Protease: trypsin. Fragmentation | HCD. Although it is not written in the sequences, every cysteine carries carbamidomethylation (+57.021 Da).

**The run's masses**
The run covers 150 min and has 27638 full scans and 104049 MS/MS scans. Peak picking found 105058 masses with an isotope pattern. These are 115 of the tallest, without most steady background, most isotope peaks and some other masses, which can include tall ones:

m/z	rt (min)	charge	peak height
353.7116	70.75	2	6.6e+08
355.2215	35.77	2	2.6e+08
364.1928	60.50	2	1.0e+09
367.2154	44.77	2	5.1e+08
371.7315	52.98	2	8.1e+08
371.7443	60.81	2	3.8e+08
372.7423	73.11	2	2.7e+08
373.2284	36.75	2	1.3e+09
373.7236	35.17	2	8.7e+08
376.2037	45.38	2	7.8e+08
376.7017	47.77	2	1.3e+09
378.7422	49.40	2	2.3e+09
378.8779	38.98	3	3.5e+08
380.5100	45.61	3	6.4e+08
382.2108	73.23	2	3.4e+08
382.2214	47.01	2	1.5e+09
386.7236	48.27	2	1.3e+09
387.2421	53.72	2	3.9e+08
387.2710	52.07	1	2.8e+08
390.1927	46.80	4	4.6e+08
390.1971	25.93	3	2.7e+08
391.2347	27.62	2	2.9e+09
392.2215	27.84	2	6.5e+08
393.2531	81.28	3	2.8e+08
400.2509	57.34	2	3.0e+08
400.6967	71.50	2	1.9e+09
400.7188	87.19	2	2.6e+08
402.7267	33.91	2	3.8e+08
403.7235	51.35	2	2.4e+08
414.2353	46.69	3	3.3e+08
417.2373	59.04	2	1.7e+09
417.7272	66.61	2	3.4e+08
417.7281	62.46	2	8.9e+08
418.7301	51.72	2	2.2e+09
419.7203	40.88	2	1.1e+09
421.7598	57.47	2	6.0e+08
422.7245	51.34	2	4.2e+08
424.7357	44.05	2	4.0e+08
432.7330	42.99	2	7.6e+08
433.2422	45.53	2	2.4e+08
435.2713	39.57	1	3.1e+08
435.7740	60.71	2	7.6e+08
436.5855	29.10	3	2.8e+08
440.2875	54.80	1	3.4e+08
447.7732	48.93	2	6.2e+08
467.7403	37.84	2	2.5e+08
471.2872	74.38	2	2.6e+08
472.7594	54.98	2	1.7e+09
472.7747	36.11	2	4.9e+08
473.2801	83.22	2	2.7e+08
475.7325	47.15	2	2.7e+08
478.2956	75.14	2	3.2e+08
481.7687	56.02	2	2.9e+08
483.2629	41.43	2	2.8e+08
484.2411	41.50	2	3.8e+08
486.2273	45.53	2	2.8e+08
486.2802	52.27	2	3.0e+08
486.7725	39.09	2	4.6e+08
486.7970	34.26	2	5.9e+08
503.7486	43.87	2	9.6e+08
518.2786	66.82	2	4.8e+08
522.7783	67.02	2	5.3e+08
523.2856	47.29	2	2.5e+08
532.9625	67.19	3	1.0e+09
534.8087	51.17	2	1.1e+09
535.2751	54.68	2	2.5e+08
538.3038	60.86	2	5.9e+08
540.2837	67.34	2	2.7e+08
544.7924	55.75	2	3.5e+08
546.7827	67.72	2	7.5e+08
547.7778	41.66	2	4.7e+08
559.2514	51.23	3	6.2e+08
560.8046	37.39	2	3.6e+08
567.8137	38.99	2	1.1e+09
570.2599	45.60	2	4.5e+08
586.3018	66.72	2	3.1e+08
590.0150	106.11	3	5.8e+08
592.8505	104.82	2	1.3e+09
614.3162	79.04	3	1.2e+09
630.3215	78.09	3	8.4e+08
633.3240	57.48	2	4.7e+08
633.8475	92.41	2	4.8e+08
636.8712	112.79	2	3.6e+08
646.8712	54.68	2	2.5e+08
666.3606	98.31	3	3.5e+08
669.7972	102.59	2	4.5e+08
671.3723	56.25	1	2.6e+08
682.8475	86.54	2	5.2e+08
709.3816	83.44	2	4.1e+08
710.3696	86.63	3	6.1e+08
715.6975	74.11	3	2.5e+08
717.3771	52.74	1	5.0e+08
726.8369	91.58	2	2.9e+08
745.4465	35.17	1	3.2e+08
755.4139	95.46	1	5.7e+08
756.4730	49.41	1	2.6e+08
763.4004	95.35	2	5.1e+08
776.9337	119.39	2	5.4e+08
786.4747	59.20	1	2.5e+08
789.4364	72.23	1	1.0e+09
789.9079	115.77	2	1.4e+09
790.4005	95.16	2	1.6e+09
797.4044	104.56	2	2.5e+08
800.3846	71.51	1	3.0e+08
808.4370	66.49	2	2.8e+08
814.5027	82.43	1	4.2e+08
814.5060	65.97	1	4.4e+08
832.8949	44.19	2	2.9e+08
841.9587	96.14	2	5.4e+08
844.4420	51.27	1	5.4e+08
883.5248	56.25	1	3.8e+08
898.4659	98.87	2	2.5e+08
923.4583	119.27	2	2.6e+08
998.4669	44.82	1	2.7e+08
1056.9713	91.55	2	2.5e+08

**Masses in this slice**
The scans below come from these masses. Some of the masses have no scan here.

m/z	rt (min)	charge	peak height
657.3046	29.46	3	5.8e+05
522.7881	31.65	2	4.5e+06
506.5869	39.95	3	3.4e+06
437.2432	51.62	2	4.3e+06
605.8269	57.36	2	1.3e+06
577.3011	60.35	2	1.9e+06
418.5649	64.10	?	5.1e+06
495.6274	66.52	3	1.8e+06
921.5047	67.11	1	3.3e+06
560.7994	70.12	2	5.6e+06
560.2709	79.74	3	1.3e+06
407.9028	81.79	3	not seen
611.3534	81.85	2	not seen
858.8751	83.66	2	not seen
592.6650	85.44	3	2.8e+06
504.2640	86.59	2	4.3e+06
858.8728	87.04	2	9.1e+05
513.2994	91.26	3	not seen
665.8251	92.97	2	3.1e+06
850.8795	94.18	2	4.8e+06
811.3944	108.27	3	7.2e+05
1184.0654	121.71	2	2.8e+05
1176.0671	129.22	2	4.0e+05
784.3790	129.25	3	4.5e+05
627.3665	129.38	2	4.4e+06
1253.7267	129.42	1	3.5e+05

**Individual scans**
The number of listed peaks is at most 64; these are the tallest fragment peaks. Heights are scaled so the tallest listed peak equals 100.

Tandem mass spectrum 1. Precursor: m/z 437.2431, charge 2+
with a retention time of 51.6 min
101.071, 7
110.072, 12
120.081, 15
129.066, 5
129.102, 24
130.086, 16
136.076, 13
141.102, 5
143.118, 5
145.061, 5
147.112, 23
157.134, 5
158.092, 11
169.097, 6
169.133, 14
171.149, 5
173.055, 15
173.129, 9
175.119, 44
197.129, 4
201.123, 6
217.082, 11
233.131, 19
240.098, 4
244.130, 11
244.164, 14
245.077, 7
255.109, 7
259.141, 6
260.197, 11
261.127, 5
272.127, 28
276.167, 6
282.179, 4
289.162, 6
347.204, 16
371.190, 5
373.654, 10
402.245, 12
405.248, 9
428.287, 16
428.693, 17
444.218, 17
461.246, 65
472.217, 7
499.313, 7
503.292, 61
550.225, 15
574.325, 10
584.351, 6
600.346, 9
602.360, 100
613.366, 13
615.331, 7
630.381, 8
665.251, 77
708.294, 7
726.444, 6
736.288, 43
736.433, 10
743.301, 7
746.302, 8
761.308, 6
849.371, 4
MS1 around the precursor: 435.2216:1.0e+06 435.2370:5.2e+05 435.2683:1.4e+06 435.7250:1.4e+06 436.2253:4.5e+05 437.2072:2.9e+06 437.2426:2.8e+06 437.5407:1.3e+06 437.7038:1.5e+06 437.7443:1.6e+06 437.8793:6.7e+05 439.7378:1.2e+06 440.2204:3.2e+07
Top candidate: DGVVTINR
Conf.: 0.99
Peak labels:
145.061  a2
158.092  y1-NH3
173.055  b2
175.119  y1
244.130  a3
272.127  b3
289.162  y2
371.190  b4
402.245  y3
503.292  y4
584.351  y5-H2O
602.360  y5

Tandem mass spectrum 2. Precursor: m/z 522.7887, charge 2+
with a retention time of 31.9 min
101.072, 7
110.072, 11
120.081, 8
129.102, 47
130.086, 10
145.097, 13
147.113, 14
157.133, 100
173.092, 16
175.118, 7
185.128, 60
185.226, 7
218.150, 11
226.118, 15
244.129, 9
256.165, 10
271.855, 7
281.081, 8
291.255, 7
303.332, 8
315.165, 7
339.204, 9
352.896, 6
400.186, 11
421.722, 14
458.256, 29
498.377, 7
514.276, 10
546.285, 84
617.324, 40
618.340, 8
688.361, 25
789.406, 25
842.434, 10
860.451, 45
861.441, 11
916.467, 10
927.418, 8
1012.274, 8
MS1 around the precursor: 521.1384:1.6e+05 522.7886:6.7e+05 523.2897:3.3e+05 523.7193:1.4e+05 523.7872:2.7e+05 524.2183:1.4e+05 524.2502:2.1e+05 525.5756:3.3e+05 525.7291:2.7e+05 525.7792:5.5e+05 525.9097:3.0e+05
Top candidate: none found

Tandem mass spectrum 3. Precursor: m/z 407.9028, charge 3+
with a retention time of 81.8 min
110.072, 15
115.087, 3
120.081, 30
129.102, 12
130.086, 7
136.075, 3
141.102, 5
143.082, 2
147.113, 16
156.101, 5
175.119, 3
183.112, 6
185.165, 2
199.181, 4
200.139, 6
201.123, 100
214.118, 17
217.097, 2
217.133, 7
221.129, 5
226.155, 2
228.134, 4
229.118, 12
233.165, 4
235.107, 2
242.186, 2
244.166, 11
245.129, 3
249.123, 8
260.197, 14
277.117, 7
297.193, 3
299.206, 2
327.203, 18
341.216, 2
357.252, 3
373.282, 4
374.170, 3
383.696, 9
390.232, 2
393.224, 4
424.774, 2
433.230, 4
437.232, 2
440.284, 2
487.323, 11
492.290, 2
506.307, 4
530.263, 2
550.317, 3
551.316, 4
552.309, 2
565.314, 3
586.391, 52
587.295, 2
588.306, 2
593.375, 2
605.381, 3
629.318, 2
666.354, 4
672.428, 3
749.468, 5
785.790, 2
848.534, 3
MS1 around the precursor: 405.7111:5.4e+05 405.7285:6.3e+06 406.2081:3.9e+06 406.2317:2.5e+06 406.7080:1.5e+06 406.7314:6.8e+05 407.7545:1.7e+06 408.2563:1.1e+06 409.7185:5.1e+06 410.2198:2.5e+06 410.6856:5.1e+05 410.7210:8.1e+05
Top candidate: PFEVGVHVLPK
Conf.: 0.99
Peak labels:
110.072  Imm-H
120.081  Imm-F
129.102  y1-H2O
130.086  y1-NH3
147.113  y1
217.133  a2
226.155  y2-H2O
244.166  y2
245.129  b2
297.193  y5 2+
357.252  y3
374.170  b3
383.696  b7 2+
393.224  internal VGVH
424.774  y8 2+
433.230  b8 2+
530.263  b5
593.375  y5
629.318  b6
749.468  y7
848.534  y8

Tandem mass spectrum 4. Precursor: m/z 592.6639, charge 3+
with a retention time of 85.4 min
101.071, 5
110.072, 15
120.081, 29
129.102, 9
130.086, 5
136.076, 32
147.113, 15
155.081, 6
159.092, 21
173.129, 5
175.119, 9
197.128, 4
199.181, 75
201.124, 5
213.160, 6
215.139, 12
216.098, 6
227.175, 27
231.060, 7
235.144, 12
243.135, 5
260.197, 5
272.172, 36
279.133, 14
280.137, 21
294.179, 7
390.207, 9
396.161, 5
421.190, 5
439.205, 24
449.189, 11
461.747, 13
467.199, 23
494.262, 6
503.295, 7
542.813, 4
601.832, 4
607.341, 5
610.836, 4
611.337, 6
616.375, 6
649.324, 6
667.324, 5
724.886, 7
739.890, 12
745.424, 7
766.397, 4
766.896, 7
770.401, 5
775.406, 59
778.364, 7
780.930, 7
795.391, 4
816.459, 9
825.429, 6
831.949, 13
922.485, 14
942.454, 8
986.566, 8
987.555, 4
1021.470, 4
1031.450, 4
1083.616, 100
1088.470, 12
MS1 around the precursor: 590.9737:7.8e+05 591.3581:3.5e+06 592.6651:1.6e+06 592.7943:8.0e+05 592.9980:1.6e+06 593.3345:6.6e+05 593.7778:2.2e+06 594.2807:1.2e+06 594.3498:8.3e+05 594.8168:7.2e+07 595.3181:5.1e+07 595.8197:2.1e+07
Top candidate: LLAGNSHPGLAELISQR
Conf.: 0.99
Peak labels:
101.071  Imm-Q
110.072  Imm-H
155.081  internal PG
173.129  internal IS-CO
175.119  y1
199.181  a2
201.124  internal IS
215.139  internal EL-CO
216.098  internal SQ
227.175  b2
243.135  internal EL
390.207  y3
396.161  internal GNSH
503.295  y4
601.832  y11-H2O 2+
610.836  y11 2+
611.337  y11 2+ 13C
616.375  y5
739.890  y14 2+
745.424  y6
766.397  y15-H2O 2+
766.896  y15-NH3 2+
775.406  y15 2+
816.459  y7
831.949  y16 2+
986.566  y9
1083.616  y10

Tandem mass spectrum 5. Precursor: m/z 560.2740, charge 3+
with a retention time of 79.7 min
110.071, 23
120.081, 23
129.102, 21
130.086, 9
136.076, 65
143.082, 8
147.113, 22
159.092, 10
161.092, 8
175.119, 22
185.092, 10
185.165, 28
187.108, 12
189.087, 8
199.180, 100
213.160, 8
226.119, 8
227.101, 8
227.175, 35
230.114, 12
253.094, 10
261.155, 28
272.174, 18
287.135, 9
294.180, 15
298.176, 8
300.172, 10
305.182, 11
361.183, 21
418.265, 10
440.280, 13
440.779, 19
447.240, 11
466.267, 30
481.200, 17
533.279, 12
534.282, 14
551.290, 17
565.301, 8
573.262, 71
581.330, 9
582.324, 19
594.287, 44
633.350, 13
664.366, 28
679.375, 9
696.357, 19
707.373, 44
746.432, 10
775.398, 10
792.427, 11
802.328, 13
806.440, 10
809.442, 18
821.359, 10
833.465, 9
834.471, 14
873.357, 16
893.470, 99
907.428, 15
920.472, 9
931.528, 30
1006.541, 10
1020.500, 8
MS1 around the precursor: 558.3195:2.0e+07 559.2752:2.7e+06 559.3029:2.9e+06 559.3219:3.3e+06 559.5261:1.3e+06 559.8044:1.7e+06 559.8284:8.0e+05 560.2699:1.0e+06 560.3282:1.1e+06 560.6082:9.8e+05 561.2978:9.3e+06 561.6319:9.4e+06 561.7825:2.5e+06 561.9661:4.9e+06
Top candidate: HDIDLLVANDPDADR
Conf.: 0.99
Peak labels:
110.071  Imm-H
175.119  y1
253.094  b2
287.135  y5 2+
361.183  y3
481.200  b4
573.262  y5
594.287  b5
679.375  a6
707.373  b6
802.328  y7
806.440  b7

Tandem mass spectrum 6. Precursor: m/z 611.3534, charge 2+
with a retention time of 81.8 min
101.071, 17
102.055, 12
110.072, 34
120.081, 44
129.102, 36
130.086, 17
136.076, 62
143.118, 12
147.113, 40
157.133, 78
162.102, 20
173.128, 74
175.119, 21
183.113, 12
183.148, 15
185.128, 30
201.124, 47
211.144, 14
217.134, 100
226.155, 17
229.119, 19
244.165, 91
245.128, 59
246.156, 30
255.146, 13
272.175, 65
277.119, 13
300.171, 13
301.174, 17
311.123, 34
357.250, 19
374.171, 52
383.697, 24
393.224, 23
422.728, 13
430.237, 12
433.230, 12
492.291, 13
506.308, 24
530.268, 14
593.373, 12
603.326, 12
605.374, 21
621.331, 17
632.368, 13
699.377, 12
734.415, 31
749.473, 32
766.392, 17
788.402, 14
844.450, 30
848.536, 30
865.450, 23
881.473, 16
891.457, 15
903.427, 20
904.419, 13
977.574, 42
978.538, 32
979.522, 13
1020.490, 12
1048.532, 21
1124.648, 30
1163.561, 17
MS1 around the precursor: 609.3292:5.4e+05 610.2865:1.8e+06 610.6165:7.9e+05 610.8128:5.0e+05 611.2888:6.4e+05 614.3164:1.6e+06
Same neutral mass as scan 3, in a different charge state and at about the same time. Recurring here: scan 3's b7 2+, b8 2+, y1, y2, y3, y5, y7 and y8.
Top candidate: PFEVGVHVLPK
Conf.: 0.99
Peak labels:
102.055  Imm-E
110.072  Imm-H
120.081  Imm-F
129.102  y1-H2O
130.086  y1-NH3
147.113  y1
183.148  internal LP-CO
201.124  internal EV-CO
211.144  internal LP
217.134  a2
226.155  y2-H2O
229.119  internal EV
244.165  y2
245.128  b2
277.119  internal FE
357.250  y3
374.171  b3
383.697  b7 2+
393.224  internal VGVH
433.230  b8 2+
530.268  b5
593.373  y5
749.473  y7
766.392  b7
848.536  y8
865.450  b8
977.574  y9
978.538  b9
1124.648  y10

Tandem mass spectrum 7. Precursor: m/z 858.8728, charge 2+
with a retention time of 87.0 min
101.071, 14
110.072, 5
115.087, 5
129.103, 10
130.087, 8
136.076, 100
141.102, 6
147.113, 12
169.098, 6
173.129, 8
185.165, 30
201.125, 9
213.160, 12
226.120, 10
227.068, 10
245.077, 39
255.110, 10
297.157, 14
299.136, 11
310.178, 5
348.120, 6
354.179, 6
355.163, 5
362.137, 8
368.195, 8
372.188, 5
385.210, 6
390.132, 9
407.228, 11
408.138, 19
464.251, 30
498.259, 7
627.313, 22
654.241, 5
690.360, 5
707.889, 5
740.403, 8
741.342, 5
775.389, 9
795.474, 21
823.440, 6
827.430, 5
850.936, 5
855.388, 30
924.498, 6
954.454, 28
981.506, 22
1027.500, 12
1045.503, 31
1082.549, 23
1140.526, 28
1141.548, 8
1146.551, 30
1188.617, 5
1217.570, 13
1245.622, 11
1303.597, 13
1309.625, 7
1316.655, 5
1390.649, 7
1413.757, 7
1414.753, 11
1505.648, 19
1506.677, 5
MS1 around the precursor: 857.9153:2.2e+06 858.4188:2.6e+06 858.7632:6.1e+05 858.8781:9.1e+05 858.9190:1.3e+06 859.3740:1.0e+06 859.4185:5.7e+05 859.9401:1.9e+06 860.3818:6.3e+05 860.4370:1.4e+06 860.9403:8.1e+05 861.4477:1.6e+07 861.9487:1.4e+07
Top candidate: EDYYTGTM(ox)IYGPYK
Conf.: 0.99
Peak labels:
129.103  y1-H2O
130.087  y1-NH3
136.076  Imm-Y
147.113  y1
227.068  b2-H2O
245.077  b2
310.178  y2
390.132  b3-H2O
407.228  y3
408.138  b3
464.251  y4
627.313  y5
654.241  b5-H2O
740.403  y6
823.440  y7-CH4SO
981.506  y9-CH4SO
1027.500  y9-H2O
1045.503  y9
1082.549  y10-CH4SO
1146.551  y10
1245.622  y11-CH4SO
1309.625  y11

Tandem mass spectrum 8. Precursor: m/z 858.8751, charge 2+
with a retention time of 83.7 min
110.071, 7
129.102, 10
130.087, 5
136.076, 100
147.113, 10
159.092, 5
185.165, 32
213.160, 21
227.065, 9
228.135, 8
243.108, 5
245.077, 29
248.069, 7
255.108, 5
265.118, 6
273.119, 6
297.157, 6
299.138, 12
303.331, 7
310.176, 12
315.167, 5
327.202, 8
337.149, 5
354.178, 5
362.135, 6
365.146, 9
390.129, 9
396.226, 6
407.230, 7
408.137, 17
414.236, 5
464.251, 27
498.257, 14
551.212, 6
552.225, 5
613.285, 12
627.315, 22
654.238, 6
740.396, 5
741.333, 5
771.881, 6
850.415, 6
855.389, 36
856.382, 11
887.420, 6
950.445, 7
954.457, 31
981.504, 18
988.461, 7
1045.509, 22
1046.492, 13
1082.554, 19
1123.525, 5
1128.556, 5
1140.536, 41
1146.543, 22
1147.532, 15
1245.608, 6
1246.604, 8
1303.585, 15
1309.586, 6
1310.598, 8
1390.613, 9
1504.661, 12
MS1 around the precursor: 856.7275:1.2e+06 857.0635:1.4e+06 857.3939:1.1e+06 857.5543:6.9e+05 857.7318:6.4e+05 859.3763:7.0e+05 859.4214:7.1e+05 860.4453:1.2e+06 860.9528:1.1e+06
The same precursor as scan 7, but 3 min earlier. Shared peaks include that scan's y1, y2, y3, y4, y5, y6, y9 and y10.
Top candidate: EDYYTGTM(ox)IYGPYK
Conf.: 0.99
Peak labels:
129.102  y1-H2O
130.087  y1-NH3
136.076  Imm-Y
147.113  y1
227.065  b2-H2O
245.077  b2
310.176  y2
390.129  b3-H2O
407.230  y3
408.137  b3
464.251  y4
627.315  y5
654.238  b5-H2O
740.396  y6
887.420  y7
981.504  y9-CH4SO
1045.509  y9
1082.554  y10-CH4SO
1128.556  y10-H2O
1146.543  y10
1245.608  y11-CH4SO
1246.604  y11-CH4SO 13C

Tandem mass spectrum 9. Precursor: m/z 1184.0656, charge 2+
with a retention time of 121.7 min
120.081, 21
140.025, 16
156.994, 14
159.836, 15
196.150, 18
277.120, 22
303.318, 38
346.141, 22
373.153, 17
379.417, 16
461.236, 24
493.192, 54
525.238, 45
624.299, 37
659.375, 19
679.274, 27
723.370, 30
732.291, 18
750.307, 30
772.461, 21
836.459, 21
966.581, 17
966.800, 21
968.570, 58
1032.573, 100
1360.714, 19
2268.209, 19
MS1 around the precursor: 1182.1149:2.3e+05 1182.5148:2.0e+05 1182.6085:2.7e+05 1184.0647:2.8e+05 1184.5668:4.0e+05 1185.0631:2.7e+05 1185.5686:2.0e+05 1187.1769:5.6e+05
Top candidate: DTFEWAQENDVPVIVVSSGM(ox)K
Conf.: 0.90
Peak labels:
120.081  Imm-F
277.120  y2-NH3
346.141  b3-H2O
461.236  y5-CH4SO
493.192  b4
525.238  y5
624.299  y6
659.375  y7-CH4SO
679.274  b5
723.370  y7
732.291  b6-H2O
750.307  b6
772.461  y8-CH4SO
836.459  y8
968.570  y10-CH4SO
1032.573  y10
1360.714  y13

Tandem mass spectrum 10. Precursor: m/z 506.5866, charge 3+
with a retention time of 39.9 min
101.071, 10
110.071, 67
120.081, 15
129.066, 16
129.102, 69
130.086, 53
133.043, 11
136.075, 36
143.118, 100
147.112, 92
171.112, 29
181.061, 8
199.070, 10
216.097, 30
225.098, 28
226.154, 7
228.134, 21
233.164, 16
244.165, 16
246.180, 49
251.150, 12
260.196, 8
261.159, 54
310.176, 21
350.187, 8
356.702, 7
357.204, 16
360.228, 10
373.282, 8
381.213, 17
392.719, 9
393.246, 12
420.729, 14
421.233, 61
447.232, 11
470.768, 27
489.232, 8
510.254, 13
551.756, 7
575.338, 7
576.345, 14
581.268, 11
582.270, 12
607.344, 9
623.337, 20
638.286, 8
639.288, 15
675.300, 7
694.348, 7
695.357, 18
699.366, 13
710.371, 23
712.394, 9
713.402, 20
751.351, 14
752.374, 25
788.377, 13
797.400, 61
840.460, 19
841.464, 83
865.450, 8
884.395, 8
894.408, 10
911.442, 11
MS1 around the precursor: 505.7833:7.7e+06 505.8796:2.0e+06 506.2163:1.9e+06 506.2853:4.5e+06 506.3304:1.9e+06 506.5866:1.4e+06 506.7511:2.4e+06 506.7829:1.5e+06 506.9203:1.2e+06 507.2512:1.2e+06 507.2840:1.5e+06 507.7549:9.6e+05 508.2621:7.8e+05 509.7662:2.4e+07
Top candidate: ASIHLHCPEGATPK
Conf.: 0.90
Peak labels:
110.071  Imm-H
129.102  y1-H2O
130.086  y1-NH3
133.043  Imm-C(cam)
147.112  y1
226.154  y2-H2O
228.134  y5-H2O 2+
244.165  y2
350.187  y7 2+
551.756  b10 2+
699.366  y7

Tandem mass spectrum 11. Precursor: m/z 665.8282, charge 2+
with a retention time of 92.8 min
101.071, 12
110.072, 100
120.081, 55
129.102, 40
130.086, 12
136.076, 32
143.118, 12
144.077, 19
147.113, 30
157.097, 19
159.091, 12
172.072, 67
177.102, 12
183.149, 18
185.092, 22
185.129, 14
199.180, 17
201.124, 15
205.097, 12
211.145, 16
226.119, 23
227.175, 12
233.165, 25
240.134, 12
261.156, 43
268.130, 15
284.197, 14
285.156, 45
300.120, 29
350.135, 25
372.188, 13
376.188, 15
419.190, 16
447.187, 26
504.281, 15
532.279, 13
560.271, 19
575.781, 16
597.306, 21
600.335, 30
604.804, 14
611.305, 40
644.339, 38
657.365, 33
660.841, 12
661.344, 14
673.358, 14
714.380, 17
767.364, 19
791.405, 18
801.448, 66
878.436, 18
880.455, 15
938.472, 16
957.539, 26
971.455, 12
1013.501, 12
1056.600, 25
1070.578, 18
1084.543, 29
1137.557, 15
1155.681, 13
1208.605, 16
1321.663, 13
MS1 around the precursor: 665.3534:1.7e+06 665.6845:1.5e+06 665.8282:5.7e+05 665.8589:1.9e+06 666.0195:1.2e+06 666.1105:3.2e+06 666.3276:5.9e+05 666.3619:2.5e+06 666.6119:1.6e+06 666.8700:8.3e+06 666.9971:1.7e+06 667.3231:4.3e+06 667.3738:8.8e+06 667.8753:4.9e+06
Top candidate: GFTFSFPASQNK
Conf.: 0.99
Peak labels:
101.071  Imm-Q
120.081  Imm-F
129.102  y1-H2O
130.086  y1-NH3
147.113  y1
177.102  a2
205.097  b2
261.156  y2
372.188  y3-NH3
644.339  y6
791.405  y7
878.436  y8

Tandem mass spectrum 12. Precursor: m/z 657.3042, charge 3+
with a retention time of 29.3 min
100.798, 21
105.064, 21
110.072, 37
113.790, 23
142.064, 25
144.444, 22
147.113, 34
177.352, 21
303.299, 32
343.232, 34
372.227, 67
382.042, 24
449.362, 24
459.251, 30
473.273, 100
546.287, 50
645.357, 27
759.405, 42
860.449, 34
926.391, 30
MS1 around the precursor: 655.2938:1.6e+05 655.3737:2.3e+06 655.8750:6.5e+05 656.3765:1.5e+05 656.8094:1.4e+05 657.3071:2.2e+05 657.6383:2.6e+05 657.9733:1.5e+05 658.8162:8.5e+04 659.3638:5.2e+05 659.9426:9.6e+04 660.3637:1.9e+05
Top candidate: NNHSNTAADNATNVSSPQK
Conf.: 0.90
Peak labels:
110.072  Imm-H
147.113  y1
372.227  y3
459.251  y4
546.287  y5
645.357  y6
759.405  y7
860.449  y8

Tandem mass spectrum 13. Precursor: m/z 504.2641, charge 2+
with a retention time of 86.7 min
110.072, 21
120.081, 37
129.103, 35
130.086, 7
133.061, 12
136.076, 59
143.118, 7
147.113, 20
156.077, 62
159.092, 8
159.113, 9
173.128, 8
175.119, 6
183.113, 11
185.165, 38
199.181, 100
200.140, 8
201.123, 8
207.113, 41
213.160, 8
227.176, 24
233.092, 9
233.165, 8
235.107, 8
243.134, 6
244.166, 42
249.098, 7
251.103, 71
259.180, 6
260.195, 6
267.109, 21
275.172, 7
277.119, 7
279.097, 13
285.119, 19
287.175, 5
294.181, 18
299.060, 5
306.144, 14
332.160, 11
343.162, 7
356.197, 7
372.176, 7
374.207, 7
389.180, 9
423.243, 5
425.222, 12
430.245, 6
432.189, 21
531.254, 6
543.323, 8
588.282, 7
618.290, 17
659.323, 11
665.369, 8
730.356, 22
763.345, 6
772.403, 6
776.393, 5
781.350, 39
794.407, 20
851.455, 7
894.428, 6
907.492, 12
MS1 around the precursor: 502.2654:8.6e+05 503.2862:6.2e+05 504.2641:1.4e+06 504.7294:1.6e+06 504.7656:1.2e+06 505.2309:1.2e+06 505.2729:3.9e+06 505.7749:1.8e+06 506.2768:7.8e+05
Top candidate: IIYSVFEH
Conf.: 0.99
Peak labels:
110.072  Imm-H
120.081  Imm-F
136.076  Imm-Y
156.077  y1
199.181  a2
227.176  b2
233.092  internal YS-H2O
251.103  internal YS
267.109  y2-H2O
277.119  internal FE
285.119  y2
432.189  y3
531.254  y4
618.290  y5
763.345  y6-H2O
781.350  y6
894.428  y7

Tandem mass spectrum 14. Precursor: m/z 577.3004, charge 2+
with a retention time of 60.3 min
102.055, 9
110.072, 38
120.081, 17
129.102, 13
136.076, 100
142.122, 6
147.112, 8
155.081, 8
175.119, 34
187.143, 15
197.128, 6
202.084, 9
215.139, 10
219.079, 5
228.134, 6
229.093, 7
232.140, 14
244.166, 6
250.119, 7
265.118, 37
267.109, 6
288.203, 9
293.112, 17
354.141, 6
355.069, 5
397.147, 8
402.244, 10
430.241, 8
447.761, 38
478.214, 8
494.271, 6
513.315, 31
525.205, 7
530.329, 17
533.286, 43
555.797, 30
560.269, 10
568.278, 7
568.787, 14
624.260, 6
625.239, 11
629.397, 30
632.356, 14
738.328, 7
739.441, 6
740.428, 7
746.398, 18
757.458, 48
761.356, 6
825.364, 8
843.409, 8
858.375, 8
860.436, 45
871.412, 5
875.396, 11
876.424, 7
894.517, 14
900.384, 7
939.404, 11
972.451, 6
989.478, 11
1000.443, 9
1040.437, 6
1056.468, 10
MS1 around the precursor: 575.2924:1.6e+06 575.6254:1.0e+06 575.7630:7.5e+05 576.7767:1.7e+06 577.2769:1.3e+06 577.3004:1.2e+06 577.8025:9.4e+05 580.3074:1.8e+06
Top candidate: (carb)-SEHQVELIR
Conf.: 0.80
Alternatives: other (prob. 0.20)
Peak labels:
102.055  Imm-E
110.072  Imm-H
175.119  y1
288.203  y2
397.147  b3
447.761  y7 2+
525.205  b4
530.329  y4
568.787  parent-NH3 2+
629.397  y5
739.441  y6-H2O
740.428  y6-NH3
757.458  y6
894.517  y7

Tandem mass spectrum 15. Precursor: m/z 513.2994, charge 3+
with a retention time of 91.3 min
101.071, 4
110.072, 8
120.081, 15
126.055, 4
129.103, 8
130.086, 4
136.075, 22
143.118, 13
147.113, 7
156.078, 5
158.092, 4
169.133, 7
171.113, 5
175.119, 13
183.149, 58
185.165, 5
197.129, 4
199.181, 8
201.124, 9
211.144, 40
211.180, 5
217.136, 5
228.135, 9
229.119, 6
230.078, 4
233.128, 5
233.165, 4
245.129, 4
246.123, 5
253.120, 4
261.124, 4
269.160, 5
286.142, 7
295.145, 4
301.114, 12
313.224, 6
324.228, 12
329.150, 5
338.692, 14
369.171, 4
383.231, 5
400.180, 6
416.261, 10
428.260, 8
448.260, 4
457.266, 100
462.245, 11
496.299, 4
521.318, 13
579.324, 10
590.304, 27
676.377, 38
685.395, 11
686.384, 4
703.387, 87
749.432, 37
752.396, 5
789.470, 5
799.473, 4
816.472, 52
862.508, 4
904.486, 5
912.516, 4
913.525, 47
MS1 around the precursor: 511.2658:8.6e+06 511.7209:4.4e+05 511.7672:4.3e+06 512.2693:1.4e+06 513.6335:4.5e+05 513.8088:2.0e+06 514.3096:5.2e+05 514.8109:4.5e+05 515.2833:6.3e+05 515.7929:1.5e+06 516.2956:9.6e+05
Top candidate: GRPPIIDLPYIQR
Conf.: 0.99
Peak labels:
101.071  Imm-Q
136.075  Imm-Y
158.092  y1-NH3
175.119  y1
324.228  internal PII
338.692  y5 2+
416.261  y3
521.318  b5
579.324  y4
676.377  y5
749.432  b7
862.508  b8
904.486  y7

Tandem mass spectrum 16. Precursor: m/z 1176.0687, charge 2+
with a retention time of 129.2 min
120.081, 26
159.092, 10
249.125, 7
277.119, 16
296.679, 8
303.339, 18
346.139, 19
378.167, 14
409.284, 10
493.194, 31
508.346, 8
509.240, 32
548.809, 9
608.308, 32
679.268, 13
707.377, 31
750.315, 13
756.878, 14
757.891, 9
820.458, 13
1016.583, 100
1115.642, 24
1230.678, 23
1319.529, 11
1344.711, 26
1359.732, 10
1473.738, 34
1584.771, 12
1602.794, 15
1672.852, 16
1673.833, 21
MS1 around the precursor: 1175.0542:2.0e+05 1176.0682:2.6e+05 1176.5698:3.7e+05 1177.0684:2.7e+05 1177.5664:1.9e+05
Compared with scan 9, this peptide measures about 15.99 Da lighter. The peaks in common include scan 9's b4, b5 and b6. Shifted by that mass: scan 9's y5 to 509.240, y6 to 608.308, y7 to 707.377, y8 to 820.458, y10 to 1016.583.
Top candidate: DTFEWAQENDVPVIVVSSGMK
Conf.: 0.99
Peak labels:
120.081  Imm-F
159.092  Imm-W
249.125  internal TF
277.119  internal FE
346.139  b3-H2O
378.167  internal TFE
409.284  internal VPVI
493.194  b4
508.346  internal PVIVV
509.240  y5
608.308  y6
679.268  b5
707.377  y7
750.315  b6
820.458  y8
1016.583  y10
1115.642  y11
1230.678  y12
1344.711  y13
1473.738  y14
1584.771  y15-NH3
1672.852  y16

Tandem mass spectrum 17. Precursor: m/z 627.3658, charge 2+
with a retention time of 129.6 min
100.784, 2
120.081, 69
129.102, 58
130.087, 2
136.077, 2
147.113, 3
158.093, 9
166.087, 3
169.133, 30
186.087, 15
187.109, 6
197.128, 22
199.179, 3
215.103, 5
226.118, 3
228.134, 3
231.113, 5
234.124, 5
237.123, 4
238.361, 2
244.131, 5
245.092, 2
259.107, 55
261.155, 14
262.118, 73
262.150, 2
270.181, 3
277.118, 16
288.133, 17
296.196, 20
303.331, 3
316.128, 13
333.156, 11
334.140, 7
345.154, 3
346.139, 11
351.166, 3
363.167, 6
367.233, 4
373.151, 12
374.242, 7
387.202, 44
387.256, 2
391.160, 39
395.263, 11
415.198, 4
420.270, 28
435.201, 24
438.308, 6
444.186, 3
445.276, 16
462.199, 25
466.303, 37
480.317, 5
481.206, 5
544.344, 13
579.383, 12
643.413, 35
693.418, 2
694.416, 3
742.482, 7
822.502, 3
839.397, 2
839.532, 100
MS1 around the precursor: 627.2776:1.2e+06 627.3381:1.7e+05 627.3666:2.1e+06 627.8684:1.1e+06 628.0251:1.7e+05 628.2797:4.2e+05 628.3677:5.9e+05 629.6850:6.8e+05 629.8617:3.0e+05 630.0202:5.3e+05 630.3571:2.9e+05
Top candidate: (pyro)-QFGVPVVVAINK
Conf.: 0.99
Peak labels:
120.081  Imm-F
129.102  y1-H2O
130.087  y1-NH3
147.113  y1
169.133  internal VP-CO
197.128  internal VP
228.134  internal IN
231.113  a2
244.131  y2-NH3
259.107  b2
261.155  y2
270.181  internal VVA
288.133  a3
296.196  internal VPV
316.128  b3
374.242  y3
387.202  a4
395.263  internal VPVV
415.198  b4
420.270  y8 2+
445.276  y4
466.303  internal PVVVA
544.344  y5
579.383  internal PVVVAI
643.413  y6
742.482  y7
822.502  y8-NH3
839.532  y8

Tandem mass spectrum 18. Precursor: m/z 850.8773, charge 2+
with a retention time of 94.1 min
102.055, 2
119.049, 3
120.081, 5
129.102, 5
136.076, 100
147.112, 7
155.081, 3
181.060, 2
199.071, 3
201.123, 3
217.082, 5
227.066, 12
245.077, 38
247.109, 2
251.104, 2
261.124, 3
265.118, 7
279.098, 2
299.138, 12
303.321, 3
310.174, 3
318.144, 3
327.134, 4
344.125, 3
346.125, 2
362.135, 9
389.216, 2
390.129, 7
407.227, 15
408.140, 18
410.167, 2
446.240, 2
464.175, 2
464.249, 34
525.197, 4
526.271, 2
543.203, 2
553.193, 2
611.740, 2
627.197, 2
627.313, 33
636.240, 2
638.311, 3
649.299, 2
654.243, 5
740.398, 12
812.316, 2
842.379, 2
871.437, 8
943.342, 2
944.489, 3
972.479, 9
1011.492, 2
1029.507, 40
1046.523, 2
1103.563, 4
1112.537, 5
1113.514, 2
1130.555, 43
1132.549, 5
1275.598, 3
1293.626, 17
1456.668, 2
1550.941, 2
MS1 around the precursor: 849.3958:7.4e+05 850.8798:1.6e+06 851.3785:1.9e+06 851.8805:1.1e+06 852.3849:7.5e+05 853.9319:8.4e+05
Relative to scan 7, the neutral mass is about 15.99 Da lighter. Recurring here: that scan's b2, b3, y1, y2, y3, y4, y5 and y6. Moved by the same mass: that scan's y9 to 1029.507, y10 to 1130.555, y11 to 1293.626.
Top candidate: EDYYTGTMIYGPYK
Conf.: 0.99
Peak labels:
102.055  a1
129.102  y1-H2O
136.076  Imm-Y
147.112  y1
155.081  internal GP
217.082  a2
227.066  b2-H2O
245.077  b2
247.109  internal YT-H2O
251.104  internal DY-CO
261.124  internal PY
265.118  internal YT
279.098  internal DY
299.138  internal YY-CO
310.174  y2
318.144  internal YGP
327.134  internal YY
389.216  y3-H2O
390.129  b3-H2O
407.227  y3
408.140  b3
446.240  y4-H2O
464.249  y4
553.193  b4-H2O
627.313  y5
638.311  y11-H2O 2+
654.243  b5-H2O
740.398  y6
812.316  b7-H2O
871.437  y7
943.342  b8-H2O
972.479  y8
1011.492  y9-H2O
1029.507  y9
1112.537  y10-H2O
1113.514  y10-NH3
1130.555  y10
1275.598  y11-H2O
1293.626  y11
1456.668  y12

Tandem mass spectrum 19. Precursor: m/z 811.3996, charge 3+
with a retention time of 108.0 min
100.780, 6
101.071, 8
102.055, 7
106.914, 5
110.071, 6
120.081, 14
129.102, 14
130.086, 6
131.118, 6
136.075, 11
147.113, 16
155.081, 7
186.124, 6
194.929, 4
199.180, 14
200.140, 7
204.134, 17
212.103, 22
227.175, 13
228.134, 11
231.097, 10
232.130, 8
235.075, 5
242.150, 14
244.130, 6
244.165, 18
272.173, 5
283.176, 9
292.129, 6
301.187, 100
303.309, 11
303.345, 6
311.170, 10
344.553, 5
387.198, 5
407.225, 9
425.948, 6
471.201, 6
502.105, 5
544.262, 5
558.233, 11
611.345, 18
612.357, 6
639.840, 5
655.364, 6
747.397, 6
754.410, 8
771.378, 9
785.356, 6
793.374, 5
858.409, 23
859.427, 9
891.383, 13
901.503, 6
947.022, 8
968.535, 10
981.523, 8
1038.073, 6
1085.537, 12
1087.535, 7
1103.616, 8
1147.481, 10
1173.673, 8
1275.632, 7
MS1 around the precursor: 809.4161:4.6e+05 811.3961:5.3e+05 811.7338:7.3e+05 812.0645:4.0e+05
Top candidate: IQDSEFNGITELNLSCPNVPGK
Conf.: 0.90
Peak labels:
101.071  Imm-Q
102.055  Imm-E
120.081  Imm-F
129.102  y1-H2O
130.086  y1-NH3
147.113  y1
186.124  y2-H2O
204.134  y2
242.150  b2
283.176  y3-H2O
301.187  y3
311.170  internal PNV
471.201  internal CPNV
611.345  y6
771.378  y7
858.409  y8
891.383  b8
1085.537  y10

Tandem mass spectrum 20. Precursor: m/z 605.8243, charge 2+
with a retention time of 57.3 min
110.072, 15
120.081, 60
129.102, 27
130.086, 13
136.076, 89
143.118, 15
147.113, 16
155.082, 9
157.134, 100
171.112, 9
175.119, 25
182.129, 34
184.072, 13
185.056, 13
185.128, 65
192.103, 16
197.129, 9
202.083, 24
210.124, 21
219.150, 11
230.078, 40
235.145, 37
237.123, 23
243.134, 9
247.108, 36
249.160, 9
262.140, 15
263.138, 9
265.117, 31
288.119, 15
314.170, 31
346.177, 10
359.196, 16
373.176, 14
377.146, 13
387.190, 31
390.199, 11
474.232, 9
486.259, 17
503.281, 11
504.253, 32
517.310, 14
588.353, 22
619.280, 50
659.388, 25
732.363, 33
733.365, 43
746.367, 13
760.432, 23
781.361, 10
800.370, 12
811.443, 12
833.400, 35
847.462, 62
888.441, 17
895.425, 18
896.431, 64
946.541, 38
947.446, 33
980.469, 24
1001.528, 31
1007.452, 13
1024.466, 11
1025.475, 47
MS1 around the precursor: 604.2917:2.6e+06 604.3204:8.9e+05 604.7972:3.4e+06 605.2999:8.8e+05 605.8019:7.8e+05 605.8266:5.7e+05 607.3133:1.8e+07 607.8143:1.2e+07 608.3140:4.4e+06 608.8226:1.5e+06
Top candidate: YTVSTAAAATVR
Conf.: 0.99
Peak labels:
136.076  Imm-Y
175.119  y1
237.123  a2
247.108  b2-H2O
265.117  b2
346.177  b3-H2O
359.196  internal VSTA
517.310  y5
588.353  y6
659.388  y7
760.432  y8
847.462  y9
946.541  y10

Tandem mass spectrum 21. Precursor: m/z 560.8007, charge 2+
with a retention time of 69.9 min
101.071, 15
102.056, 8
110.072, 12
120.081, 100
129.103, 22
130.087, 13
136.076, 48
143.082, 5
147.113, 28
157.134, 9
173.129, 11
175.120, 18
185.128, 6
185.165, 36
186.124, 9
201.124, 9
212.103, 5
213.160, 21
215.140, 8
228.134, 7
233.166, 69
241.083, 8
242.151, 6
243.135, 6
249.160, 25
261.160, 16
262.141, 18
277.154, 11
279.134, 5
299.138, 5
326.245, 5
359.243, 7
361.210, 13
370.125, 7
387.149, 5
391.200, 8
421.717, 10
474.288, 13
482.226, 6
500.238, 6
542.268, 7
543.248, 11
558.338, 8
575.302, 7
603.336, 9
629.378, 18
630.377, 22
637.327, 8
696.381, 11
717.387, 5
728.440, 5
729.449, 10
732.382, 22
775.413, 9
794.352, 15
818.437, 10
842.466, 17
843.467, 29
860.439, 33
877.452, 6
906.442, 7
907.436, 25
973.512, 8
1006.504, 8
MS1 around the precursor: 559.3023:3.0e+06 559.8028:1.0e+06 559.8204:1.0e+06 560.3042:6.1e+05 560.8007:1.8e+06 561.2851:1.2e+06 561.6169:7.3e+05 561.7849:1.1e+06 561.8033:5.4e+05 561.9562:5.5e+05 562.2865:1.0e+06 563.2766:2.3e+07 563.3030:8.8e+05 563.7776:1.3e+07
Top candidate: FLQEEIVDK
Conf.: 0.99
Peak labels:
101.071  Imm-Q
102.056  Imm-E
120.081  Imm-F
129.103  y1-H2O
130.087  y1-NH3
147.113  y1
233.166  a2
261.160  b2
262.141  y2
361.210  y3
387.149  internal QEE
421.717  y7-H2O 2+
474.288  y4
500.238  internal LQEE
603.336  y5
732.382  y6
860.439  y7
973.512  y8

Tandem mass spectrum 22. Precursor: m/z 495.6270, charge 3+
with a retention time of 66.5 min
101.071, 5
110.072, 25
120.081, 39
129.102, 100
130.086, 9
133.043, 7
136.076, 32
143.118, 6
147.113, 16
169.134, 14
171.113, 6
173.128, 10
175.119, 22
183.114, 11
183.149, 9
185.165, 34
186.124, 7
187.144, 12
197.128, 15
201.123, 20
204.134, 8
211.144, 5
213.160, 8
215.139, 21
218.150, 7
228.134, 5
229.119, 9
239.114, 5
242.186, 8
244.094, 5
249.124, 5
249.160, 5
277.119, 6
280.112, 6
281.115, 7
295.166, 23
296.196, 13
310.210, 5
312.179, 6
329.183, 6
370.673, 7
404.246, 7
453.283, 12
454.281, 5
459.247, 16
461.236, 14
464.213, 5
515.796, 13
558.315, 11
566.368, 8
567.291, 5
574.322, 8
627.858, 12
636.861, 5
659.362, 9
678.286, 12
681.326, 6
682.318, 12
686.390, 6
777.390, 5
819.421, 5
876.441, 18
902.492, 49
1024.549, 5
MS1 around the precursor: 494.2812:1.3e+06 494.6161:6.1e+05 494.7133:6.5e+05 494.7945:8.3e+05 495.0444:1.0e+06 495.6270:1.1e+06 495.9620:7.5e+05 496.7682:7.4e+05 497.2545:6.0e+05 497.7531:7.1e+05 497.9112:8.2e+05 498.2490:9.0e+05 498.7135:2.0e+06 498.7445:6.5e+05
Top candidate: IVELKPNTSVSLGK
Conf.: 0.99
Peak labels:
129.102  y1-H2O
130.086  y1-NH3
147.113  y1
185.165  a2
186.124  y2-H2O
204.134  y2
213.160  b2
404.246  y4
453.283  internal LKPN
515.796  y10 2+
627.858  y12-H2O 2+
636.861  y12 2+
686.390  y13 2+
902.492  y9

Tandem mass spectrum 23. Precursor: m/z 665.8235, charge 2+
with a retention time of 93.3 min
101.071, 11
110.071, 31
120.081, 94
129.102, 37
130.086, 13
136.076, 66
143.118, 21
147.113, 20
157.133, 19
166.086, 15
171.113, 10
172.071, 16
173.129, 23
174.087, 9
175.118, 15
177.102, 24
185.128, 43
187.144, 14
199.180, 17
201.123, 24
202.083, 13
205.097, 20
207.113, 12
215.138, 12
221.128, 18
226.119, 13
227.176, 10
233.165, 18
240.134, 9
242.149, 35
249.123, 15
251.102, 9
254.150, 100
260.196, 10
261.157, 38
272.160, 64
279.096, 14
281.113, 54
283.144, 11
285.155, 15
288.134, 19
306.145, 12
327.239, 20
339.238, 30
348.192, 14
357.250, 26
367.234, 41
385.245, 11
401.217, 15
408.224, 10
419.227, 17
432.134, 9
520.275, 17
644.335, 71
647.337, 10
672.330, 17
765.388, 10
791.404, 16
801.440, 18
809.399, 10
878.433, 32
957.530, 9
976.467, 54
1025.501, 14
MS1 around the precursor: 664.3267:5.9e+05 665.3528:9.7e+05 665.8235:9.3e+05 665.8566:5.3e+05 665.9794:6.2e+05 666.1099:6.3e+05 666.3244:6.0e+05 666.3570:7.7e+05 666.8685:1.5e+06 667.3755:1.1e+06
The same precursor as scan 11. Recurring here: that scan's b2, y1, y2, y6, y7 and y8.
Top candidate: GFTFSFPASQNK
Conf.: 0.99
Peak labels:
101.071  Imm-Q
120.081  Imm-F
129.102  y1-H2O
130.086  y1-NH3
147.113  y1
177.102  a2
205.097  b2
261.157  y2
288.134  b3-H2O
306.145  b3
644.335  y6
791.404  y7
878.433  y8
1025.501  y9

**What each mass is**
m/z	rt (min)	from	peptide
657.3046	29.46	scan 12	NNHSNTAADNATNVSSPQK
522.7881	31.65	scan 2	no label
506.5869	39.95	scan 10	ASIHLHCPEGATPK
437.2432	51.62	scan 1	DGVVTINR
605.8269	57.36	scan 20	YTVSTAAAATVR
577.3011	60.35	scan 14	(carb)-SEHQVELIR (uncertain)
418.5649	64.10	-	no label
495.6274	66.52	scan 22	IVELKPNTSVSLGK
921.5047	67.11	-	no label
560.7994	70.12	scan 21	FLQEEIVDK
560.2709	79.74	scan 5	HDIDLLVANDPDADR
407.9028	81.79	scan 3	PFEVGVHVLPK
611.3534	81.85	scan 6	PFEVGVHVLPK
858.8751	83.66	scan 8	EDYYTGTM(ox)IYGPYK
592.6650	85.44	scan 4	LLAGNSHPGLAELISQR
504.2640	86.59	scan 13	IIYSVFEH
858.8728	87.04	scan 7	EDYYTGTM(ox)IYGPYK
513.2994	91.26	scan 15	GRPPIIDLPYIQR
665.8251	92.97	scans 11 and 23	GFTFSFPASQNK
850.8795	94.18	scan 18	EDYYTGTMIYGPYK
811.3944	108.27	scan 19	IQDSEFNGITELNLSCPNVPGK
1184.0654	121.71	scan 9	DTFEWAQENDVPVIVVSSGM(ox)K
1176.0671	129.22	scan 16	DTFEWAQENDVPVIVVSSGMK
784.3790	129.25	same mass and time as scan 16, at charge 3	DTFEWAQENDVPVIVVSSGMK
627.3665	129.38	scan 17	(pyro)-QFGVPVVVAINK
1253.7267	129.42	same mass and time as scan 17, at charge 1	(pyro)-QFGVPVVVAINK